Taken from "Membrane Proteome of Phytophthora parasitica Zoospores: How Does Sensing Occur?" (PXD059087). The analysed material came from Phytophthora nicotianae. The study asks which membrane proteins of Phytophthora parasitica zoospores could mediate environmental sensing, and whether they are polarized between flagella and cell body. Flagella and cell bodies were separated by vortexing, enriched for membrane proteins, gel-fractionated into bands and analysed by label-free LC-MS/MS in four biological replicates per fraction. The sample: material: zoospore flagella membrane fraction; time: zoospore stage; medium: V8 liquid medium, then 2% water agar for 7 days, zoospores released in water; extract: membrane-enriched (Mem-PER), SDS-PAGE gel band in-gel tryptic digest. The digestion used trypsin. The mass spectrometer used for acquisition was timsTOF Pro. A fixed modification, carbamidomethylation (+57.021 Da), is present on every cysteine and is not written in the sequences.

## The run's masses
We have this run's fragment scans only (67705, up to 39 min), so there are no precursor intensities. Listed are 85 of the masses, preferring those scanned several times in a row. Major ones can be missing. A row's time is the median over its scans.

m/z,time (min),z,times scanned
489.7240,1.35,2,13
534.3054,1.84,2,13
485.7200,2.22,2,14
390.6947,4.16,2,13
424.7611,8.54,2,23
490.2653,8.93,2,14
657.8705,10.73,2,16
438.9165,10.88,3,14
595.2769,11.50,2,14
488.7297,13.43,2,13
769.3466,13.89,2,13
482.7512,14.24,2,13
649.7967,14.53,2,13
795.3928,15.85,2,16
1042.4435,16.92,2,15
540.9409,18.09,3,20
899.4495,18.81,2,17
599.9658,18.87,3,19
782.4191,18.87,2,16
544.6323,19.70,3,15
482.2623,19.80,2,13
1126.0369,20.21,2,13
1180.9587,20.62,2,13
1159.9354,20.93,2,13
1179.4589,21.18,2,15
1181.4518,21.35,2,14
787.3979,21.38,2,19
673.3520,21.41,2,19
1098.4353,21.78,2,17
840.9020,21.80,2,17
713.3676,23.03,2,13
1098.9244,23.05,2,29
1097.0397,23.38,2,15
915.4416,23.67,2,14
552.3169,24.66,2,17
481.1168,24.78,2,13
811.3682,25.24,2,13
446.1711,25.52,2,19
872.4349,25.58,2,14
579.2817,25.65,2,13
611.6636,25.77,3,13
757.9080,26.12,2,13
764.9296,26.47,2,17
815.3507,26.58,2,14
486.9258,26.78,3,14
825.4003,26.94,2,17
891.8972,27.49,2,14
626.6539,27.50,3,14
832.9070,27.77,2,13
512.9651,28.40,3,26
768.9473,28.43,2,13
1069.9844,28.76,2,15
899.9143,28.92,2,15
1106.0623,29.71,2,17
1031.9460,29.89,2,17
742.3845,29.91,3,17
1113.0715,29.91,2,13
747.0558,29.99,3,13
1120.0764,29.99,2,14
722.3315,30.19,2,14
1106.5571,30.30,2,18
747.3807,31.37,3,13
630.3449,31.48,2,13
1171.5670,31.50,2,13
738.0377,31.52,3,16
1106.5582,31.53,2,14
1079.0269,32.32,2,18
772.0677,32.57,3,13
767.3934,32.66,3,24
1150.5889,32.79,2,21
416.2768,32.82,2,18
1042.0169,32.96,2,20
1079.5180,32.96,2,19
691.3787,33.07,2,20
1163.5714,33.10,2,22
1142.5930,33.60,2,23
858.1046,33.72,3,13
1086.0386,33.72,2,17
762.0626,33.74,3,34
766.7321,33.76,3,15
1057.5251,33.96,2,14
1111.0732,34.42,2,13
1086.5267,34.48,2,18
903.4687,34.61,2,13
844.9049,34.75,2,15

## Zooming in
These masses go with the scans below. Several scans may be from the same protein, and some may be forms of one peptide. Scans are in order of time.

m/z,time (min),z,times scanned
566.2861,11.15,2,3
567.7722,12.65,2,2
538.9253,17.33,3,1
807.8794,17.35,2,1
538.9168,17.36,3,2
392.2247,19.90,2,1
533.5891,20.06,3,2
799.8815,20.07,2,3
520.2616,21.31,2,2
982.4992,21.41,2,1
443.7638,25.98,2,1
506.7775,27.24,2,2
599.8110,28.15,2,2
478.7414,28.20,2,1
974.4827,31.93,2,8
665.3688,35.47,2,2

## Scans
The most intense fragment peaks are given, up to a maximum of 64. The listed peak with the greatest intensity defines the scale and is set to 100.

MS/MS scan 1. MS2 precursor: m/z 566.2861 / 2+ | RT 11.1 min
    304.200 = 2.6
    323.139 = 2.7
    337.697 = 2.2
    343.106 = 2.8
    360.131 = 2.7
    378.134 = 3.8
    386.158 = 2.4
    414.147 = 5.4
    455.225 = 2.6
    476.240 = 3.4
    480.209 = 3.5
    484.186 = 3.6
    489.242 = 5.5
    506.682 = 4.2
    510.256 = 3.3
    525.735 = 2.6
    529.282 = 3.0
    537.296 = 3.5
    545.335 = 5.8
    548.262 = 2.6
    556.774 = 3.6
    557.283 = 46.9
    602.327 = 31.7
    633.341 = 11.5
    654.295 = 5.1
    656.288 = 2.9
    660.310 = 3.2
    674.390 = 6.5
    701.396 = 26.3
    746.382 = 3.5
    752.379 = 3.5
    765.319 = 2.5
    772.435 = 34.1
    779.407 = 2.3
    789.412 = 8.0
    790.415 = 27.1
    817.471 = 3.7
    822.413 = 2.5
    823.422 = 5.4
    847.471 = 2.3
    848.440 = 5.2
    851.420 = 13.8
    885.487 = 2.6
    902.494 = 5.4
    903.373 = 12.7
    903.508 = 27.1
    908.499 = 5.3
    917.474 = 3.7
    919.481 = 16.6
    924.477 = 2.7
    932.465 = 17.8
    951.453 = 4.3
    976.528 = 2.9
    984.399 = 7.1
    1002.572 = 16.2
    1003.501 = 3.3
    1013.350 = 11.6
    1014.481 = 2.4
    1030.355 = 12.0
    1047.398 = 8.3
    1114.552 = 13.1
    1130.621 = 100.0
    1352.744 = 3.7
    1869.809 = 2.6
Best candidate: QACAVLNAER - secure, 99%
From: GAF domain-containing protein (L915_06285, W2LG17)
Fragment matches: 343.11 b3-NH3, 360.13 b3, 414.15 b4-NH3, 489.24 y4, 557.28 p-H2O++, 602.33 y5, 701.40 y6, 772.44 y7, 932.47 y8, 1003.50 y9

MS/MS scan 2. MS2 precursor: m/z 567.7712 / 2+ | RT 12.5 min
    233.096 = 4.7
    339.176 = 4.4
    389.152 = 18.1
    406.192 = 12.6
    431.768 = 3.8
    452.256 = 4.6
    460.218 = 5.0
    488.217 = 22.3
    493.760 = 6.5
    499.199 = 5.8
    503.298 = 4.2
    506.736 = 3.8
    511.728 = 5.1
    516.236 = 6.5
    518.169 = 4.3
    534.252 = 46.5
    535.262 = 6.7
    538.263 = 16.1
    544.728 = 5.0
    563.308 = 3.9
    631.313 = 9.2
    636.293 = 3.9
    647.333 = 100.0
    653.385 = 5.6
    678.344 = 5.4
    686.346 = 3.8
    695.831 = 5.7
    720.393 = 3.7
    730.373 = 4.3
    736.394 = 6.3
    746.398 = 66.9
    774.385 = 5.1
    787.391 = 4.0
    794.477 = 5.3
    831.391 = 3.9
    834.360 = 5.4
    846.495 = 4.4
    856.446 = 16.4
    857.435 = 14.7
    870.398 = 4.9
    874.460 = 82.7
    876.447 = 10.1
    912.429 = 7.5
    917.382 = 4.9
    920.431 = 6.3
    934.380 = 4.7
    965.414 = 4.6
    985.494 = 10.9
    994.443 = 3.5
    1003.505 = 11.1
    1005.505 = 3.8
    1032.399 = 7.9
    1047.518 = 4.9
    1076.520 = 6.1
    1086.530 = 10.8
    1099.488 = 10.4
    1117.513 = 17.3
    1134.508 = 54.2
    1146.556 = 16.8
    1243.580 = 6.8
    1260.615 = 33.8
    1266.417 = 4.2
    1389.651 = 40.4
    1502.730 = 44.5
Best candidate: MEQVIQACR - secure, 99%
From: GAF domain-containing protein (L915_06285, W2LG17)
Fragment matches: 233.10 a2, 389.15 b3, 406.19 y3, 488.22 b4, 516.24 y4-H2O, 534.25 y4, 647.33 y5, 746.40 y6, 857.44 y7-NH3, 874.46 y7, 985.49 y8-H2O, 1003.51 y8

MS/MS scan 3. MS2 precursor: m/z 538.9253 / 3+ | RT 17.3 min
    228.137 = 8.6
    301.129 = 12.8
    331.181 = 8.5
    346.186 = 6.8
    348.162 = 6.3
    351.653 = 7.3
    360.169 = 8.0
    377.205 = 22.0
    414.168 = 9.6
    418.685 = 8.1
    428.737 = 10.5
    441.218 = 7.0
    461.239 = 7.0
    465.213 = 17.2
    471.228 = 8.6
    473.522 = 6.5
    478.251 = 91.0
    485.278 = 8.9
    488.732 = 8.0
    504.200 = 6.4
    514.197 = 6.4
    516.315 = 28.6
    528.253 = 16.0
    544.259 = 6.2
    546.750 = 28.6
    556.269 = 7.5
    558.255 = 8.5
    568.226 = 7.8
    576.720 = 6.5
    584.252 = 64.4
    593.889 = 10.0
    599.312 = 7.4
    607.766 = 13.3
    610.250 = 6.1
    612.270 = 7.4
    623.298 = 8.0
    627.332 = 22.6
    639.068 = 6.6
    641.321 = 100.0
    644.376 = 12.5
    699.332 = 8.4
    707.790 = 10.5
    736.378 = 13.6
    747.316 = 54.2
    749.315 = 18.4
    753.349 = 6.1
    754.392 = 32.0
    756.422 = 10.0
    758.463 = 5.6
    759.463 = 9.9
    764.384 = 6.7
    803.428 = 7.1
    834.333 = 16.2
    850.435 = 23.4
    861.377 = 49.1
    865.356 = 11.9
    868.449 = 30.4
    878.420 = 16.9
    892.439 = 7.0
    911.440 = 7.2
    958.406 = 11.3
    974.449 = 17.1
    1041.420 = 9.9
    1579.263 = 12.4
Best candidate: M(ox)HELGYNLYTTEK - secure, 99%
From: Carbamoyl phosphate synthase arginine-specific large chain (L914_13927, W2MWI7)
Fragment matches: 228.14 NL internal, 377.21 y3, 478.25 y4, 584.25 b5, 623.30 y5-H2O, 641.32 y5, 736.38 y6-H2O, 747.32 b6, 754.39 y6, 850.44 y7-H2O, 868.45 y7, 974.45 b8

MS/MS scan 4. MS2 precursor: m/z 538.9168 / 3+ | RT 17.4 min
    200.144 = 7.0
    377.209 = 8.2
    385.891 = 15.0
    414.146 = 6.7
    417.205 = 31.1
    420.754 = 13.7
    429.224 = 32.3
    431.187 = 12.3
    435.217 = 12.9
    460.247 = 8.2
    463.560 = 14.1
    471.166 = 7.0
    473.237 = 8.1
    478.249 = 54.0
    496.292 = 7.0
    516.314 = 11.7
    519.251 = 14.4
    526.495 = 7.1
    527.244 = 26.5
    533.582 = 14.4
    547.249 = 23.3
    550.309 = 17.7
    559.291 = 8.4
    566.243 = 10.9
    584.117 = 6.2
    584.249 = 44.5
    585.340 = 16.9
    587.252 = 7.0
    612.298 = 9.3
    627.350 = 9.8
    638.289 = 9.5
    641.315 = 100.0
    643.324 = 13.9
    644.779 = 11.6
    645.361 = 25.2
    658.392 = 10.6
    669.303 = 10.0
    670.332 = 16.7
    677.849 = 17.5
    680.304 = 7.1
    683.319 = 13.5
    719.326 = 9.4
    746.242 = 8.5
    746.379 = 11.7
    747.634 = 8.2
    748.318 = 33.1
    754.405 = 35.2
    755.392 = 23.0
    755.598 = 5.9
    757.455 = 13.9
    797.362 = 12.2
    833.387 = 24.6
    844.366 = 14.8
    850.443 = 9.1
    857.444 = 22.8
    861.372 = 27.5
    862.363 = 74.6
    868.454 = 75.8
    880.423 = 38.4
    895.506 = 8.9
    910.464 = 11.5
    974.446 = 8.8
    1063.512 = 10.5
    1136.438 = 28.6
The same precursor as scan 3 and at about the same time. Recurring here: that scan's b5, b8, y3, y4, y5, y6 and y7.
Best candidate: M(ox)HELGYNLYTTEK - probable, 90%
From: Carbamoyl phosphate synthase arginine-specific large chain (L914_13927, W2MWI7)
Fragment matches: 377.21 y3, 414.15 b3, 431.19 b7++, 460.25 y4-H2O, 478.25 y4, 566.24 b5-H2O, 584.25 b5, 641.32 y5, 683.32 b6-CH4SO, 754.41 y6, 797.36 b7-CH4SO, 850.44 y7-H2O, 861.37 b7, 868.45 y7, 974.45 b8

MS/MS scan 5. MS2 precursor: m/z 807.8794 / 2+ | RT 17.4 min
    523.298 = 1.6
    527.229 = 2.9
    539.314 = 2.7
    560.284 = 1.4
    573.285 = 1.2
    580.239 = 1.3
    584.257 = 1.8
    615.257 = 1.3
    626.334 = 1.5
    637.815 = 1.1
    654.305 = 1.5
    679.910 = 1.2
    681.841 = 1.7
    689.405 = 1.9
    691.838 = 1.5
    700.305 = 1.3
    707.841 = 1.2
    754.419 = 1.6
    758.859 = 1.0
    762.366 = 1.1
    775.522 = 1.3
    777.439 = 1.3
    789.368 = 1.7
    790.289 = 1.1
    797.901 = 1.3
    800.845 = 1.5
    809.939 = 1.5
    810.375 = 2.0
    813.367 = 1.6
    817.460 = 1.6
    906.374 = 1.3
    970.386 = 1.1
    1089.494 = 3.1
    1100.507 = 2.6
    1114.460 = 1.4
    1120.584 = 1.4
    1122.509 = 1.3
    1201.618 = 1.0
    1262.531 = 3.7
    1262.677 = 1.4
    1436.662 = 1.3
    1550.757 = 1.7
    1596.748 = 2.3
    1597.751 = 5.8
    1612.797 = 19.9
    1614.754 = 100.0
Best candidate: M(ox)HELGYNLYTTEK - probable, 90%
From: Carbamoyl phosphate synthase arginine-specific large chain (L914_13927, W2MWI7)
Fragment matches: 527.23 b4, 584.26 b5, 1201.62 y10, 1614.75 p

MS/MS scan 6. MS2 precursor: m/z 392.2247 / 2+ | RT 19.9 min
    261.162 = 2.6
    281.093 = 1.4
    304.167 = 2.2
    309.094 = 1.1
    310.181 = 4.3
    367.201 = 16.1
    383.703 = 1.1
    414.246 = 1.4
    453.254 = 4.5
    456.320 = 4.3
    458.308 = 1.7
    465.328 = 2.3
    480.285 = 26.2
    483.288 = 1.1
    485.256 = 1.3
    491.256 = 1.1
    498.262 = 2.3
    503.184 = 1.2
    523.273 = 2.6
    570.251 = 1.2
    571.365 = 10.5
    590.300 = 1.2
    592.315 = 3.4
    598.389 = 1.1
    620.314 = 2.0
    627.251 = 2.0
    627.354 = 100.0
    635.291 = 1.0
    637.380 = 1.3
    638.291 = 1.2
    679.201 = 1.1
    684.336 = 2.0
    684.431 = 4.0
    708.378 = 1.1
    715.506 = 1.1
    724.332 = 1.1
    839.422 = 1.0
Best candidate: GVFLGYK - secure, 99%
From: 60S ribosomal protein L35a (AM587_10007804, W2MMQ6)
Fragment matches: 261.16 FL internal, 304.17 b3, 310.18 y2, 367.20 y3, 480.29 y4, 627.35 y5

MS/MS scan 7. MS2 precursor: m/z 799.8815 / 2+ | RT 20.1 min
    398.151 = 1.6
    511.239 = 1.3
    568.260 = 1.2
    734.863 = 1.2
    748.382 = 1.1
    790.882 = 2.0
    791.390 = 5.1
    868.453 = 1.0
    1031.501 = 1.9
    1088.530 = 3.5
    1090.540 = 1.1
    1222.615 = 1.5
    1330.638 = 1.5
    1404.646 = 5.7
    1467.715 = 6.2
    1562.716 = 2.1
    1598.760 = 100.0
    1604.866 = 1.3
Best candidate: MHELGYNLYTTEK - probable, 90%
From: Carbamoyl phosphate synthase arginine-specific large chain (L914_13927, W2MWI7)
Fragment matches: 398.15 b3, 511.24 b4, 568.26 b5, 790.88 p-H2O++, 868.45 y7, 1031.50 y8, 1088.53 y9, 1330.64 y11, 1467.72 y12, 1598.76 p

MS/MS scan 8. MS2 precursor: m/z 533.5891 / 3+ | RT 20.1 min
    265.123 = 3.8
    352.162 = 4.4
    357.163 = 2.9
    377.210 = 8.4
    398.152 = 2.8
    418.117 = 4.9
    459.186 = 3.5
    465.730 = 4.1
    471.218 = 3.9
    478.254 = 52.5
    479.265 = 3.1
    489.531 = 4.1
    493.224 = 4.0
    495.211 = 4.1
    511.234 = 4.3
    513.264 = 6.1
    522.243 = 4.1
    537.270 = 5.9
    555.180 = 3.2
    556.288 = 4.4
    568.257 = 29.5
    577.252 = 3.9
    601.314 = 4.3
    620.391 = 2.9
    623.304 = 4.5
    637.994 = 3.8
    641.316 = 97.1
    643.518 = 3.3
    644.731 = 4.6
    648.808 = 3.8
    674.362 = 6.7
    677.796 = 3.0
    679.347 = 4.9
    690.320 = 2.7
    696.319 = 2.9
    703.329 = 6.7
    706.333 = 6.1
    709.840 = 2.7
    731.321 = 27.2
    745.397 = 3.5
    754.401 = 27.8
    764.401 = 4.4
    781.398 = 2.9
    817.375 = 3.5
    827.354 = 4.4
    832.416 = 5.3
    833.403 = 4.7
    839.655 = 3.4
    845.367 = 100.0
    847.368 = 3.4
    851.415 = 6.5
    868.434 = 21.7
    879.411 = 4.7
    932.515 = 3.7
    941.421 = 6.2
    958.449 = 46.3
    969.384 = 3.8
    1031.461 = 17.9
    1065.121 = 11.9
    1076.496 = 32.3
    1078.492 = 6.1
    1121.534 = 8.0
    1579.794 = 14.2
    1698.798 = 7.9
Same neutral mass as scan 7, in a different charge state and at about the same time. Recurring here: that scan's b3, b4, b5 and y7.
Best candidate: MHELGYNLYTTEK - secure, 99%
From: Carbamoyl phosphate synthase arginine-specific large chain (L914_13927, W2MWI7)
Fragment matches: 357.16 b6-H2O++, 377.21 y3, 398.15 b3, 471.22 b8-NH3++, 478.25 y4, 493.22 b4-H2O, 495.21 YTTE internal, 511.23 b4, 568.26 b5, 601.31 y10++, 623.30 y5-H2O, 641.32 y5, 703.33 a6, 731.32 b6, 754.40 y6, 817.38 a7, 827.35 b7-H2O, 845.37 b7, 851.42 y7-NH3, 868.43 y7, 941.42 b8-NH3, 958.45 b8

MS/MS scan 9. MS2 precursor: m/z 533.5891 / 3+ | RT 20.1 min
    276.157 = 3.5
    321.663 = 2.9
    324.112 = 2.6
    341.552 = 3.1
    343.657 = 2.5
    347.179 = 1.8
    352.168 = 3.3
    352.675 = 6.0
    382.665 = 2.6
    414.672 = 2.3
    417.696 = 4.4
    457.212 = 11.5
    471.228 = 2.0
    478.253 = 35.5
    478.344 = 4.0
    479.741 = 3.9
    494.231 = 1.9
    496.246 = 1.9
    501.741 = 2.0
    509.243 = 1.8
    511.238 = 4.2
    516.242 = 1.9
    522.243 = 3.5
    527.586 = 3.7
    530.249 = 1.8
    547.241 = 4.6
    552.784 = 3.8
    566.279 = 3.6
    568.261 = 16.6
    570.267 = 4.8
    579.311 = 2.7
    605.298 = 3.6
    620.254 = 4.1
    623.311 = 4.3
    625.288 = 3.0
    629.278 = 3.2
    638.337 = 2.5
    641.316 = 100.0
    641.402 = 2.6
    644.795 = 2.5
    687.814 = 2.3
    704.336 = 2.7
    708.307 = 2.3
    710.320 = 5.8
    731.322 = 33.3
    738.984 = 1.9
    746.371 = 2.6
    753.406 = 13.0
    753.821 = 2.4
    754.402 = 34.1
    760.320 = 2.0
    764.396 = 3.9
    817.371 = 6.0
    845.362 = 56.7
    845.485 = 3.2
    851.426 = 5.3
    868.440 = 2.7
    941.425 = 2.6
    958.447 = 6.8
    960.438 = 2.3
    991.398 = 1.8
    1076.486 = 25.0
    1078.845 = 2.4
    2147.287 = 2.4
The same precursor as scan 8 and at about the same time. Shared peaks include scan 8's b5, b6, b7, b8, y4, y5, y6 and y7.
Best candidate: MHELGYNLYTTEK - secure, 99%
From: Carbamoyl phosphate synthase arginine-specific large chain (L914_13927, W2MWI7)
Fragment matches: 276.16 y2, 414.67 b7-NH3++, 478.25 y4, 511.24 b4, 527.59 p-H2O+++, 568.26 b5, 623.31 y5-H2O, 641.32 y5, 731.32 b6, 754.40 y6, 817.37 a7, 845.36 b7, 851.43 y7-NH3, 868.44 y7, 941.43 b8-NH3, 958.45 b8

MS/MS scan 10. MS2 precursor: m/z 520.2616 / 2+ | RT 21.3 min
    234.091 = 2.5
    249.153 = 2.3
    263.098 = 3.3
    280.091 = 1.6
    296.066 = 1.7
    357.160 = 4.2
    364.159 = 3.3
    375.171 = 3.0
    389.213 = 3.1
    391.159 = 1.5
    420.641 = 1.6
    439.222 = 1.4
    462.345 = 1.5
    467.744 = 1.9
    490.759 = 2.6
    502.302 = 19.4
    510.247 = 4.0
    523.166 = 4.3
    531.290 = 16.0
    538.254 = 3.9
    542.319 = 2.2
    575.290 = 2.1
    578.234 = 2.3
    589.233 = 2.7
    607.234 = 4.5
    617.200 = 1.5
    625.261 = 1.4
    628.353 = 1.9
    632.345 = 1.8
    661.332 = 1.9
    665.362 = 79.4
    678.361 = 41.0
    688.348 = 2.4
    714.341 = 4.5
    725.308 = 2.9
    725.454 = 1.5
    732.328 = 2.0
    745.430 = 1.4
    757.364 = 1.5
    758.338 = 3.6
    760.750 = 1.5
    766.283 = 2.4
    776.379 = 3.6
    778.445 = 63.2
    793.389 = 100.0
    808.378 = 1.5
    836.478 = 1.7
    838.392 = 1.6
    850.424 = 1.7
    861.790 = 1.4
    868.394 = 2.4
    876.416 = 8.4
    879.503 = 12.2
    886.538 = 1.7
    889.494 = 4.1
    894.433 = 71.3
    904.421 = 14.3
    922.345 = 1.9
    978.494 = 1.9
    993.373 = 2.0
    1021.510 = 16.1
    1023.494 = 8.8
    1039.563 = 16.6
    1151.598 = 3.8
Best candidate: CTLYIVDR - probable, 90%
From: GAF domain-containing protein (L915_06285, W2LG17)
Fragment matches: 234.09 a2, 357.16 b3-H2O, 375.17 b3, 389.21 y3, 502.30 y4, 665.36 y5, 778.45 y6, 879.50 y7
Another precursor seems to contribute: FTDFNEIR (2+, m/z 521.26): 531.29 y4, 625.26 b5, 678.36 y5, 793.39 y6, 894.43 y7

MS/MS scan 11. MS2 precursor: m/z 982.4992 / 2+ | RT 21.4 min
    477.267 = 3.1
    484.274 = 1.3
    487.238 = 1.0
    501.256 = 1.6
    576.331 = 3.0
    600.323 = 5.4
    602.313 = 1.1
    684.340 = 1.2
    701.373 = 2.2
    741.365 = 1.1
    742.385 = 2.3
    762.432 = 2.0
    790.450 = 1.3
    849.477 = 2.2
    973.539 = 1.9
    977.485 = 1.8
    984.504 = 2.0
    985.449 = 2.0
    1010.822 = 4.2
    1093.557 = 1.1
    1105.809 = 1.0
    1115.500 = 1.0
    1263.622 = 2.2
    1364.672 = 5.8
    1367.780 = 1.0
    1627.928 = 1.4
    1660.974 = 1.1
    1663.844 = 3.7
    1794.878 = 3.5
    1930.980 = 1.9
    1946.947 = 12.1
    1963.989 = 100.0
Best candidate: VAMNAITGNDQSSVVQTTK - probable, 90%
From: Uncharacterized protein (L914_10837, W2IT56)
Fragment matches: 477.27 y4, 487.24 b5, 576.33 y5, 600.32 b6, 684.34 b7-NH3, 701.37 b7, 741.37 b8-NH3, 762.43 y7, 849.48 y8, 1115.50 b11, 1263.62 y12, 1364.67 y13, 1963.99 p

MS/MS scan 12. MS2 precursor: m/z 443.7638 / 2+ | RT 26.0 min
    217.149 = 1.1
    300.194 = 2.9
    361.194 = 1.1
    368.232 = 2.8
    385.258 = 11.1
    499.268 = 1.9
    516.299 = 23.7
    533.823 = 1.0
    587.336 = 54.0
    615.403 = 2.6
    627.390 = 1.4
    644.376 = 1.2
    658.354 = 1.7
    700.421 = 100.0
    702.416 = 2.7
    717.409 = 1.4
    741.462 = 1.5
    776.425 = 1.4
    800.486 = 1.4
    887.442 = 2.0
Best candidate: SVLAMPLR - secure, 99%
From: GAF domain-containing protein (L915_06285, W2LG17)
Fragment matches: 300.19 b3, 368.23 y3-NH3, 385.26 y3, 499.27 y4-NH3, 516.30 y4, 587.34 y5, 700.42 y6

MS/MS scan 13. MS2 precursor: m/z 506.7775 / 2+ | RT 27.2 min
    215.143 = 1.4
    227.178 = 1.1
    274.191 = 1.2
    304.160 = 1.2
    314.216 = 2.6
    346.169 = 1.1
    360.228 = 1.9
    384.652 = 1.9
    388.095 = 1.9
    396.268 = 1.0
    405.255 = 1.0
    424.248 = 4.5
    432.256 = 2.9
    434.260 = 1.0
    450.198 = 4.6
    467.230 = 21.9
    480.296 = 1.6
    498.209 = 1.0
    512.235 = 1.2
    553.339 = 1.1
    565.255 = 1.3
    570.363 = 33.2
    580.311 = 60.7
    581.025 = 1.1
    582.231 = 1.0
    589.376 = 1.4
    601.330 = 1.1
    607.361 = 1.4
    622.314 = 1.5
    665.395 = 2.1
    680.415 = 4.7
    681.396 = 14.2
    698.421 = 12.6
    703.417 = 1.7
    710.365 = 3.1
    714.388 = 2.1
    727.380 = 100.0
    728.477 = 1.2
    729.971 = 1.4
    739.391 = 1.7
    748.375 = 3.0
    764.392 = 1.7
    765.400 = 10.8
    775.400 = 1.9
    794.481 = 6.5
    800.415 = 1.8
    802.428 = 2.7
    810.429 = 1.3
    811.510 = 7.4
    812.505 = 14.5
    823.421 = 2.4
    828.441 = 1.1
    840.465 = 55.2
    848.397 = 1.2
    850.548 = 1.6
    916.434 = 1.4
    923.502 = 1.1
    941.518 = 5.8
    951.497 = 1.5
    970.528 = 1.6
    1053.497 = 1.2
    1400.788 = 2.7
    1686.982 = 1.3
Best candidate: ATLFIYER - secure, 99%
From: GAF domain-containing protein (L915_06285, W2LG17)
Fragment matches: 304.16 y2, 450.20 y3-NH3, 467.23 y3, 580.31 y4, 710.37 y5-NH3, 727.38 y5, 840.47 y6, 923.50 y7-H2O, 941.52 y7

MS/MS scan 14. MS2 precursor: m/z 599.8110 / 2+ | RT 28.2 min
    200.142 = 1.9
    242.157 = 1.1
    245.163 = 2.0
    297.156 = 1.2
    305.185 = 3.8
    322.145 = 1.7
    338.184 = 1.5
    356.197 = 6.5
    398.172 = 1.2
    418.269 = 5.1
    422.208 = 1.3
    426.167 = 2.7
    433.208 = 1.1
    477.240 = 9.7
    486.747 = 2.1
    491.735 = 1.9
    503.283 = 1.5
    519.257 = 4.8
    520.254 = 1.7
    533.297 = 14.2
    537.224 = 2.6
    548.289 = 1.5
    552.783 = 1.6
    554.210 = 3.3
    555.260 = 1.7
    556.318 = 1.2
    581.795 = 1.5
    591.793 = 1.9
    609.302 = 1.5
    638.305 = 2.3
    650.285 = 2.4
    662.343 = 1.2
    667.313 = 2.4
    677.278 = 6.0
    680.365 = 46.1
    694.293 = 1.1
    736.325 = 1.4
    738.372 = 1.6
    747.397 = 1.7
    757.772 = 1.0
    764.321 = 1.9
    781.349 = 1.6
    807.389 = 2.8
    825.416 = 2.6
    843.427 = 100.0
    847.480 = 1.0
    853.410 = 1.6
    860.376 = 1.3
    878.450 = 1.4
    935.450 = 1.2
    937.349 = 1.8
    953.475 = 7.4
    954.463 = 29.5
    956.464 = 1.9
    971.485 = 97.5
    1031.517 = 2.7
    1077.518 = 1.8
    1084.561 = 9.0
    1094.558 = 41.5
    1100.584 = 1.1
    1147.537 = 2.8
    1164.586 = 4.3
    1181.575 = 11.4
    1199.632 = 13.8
Best candidate: NLQYFDISAK - secure, 99%
From: Vacuolar protein sorting-associated protein 13C (AM588_10007600, A0A0W8DD32)
Fragment matches: 200.14 a2, 305.19 y3, 338.18 b3-H2O, 356.20 b3, 418.27 y4, 422.21 y7++, 426.17 YFD internal, 477.24 y8-H2O++, 519.26 b4, 533.30 y5, 662.34 y6-H2O, 680.37 y6, 764.32 b6-NH3, 781.35 b6, 825.42 y7-H2O, 843.43 y7, 953.48 y8-H2O, 954.46 y8-NH3, 971.49 y8, 1084.56 y9

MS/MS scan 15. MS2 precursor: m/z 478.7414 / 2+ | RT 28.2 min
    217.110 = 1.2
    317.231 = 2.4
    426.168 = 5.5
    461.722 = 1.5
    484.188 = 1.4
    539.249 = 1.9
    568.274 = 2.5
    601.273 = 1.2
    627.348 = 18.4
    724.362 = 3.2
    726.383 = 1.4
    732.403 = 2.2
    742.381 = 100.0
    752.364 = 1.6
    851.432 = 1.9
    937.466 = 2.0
Best candidate: DVDFYLGK - probable, 90%
From: 60S ribosomal protein L35a (AM587_10007804, W2MMQ6)
Fragment matches: 426.17 DFY internal, 539.25 DFYL internal, 627.35 y5, 724.36 y6-H2O, 742.38 y6

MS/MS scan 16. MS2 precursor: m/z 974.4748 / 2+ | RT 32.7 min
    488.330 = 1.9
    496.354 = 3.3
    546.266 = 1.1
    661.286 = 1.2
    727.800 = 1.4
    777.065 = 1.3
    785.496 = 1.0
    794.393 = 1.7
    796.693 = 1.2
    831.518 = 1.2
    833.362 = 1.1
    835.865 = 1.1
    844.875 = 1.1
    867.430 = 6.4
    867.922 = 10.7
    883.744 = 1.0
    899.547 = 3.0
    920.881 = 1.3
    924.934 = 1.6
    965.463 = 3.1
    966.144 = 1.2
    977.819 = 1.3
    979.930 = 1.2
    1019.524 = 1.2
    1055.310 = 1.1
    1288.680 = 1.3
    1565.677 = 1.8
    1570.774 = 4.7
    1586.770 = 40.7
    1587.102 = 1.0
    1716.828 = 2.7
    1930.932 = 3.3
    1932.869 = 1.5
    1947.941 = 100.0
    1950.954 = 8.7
Best candidate: VDFPSDGDSENNALNLIK - probable, 90%
From: Carbamoyl phosphate synthase arginine-specific large chain (L914_13927, W2MWI7)
Fragment matches: 546.27 b5, 661.29 b6, 785.50 y7, 867.43 y16++, 899.55 y8, 924.93 y17++, 965.46 p-H2O++, 1586.77 y15, 1716.83 y16-NH3, 1947.94 p

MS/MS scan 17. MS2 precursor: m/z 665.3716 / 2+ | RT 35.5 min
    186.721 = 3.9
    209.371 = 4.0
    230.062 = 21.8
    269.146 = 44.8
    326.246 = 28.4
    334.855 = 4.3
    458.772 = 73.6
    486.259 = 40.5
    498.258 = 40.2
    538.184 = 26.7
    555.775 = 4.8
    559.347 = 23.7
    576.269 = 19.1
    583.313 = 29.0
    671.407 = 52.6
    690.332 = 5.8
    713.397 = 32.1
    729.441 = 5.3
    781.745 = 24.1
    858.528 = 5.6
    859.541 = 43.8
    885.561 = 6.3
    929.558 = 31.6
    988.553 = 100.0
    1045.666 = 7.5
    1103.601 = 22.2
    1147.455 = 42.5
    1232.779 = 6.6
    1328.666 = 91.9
Best candidate: no reliable match

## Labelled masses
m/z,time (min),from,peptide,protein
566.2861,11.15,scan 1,QACAVLNAER,GAF domain-containing protein (W2LG17)
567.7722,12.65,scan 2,MEQVIQACR,GAF domain-containing protein (W2LG17)
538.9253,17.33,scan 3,M(ox)HELGYNLYTTEK,Carbamoyl phosphate synthase arginine-specific large chain (W2MWI7)
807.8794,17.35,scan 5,M(ox)HELGYNLYTTEK,Carbamoyl phosphate synthase arginine-specific large chain (W2MWI7)
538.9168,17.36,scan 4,M(ox)HELGYNLYTTEK,Carbamoyl phosphate synthase arginine-specific large chain (W2MWI7)
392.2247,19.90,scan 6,GVFLGYK,60S ribosomal protein L35a (W2MMQ6)
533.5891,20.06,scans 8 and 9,MHELGYNLYTTEK,Carbamoyl phosphate synthase arginine-specific large chain (W2MWI7)
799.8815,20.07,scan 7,MHELGYNLYTTEK,Carbamoyl phosphate synthase arginine-specific large chain (W2MWI7)
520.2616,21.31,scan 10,CTLYIVDR,GAF domain-containing protein (W2LG17)
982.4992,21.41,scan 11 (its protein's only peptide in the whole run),VAMNAITGNDQSSVVQTTK,Uncharacterized protein (W2IT56) (rests on one peptide)
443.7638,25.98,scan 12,SVLAMPLR,GAF domain-containing protein (W2LG17)
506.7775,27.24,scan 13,ATLFIYER,GAF domain-containing protein (W2LG17)
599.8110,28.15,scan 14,NLQYFDISAK,Vacuolar protein sorting-associated protein 13C (A0A0W8DD32)
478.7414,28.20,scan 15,DVDFYLGK,60S ribosomal protein L35a (W2MMQ6)
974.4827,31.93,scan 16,VDFPSDGDSENNALNLIK,Carbamoyl phosphate synthase arginine-specific large chain (W2MWI7)
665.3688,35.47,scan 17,unknown,-

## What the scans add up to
- Scans 1, 2, 10, 12 and 13: 5 peptides of GAF domain-containing protein (L915_06285, W2LG17). These scans cover residues 117-125, 143-160, 322-329 and 387-394 of its 482 residues.
- Scans 3, 4, 5, 7, 8, 9 and 16: 2 peptides of Carbamoyl phosphate synthase arginine-specific large chain (L914_13927, W2MWI7). These scans cover residues 1382-1394 and 1409-1426 of its 1511 residues.
- Scans 6 and 15: 2 peptides of 60S ribosomal protein L35a (AM587_10007804, W2MMQ6). These scans cover residues 15-21 and 44-51 of its 111 residues.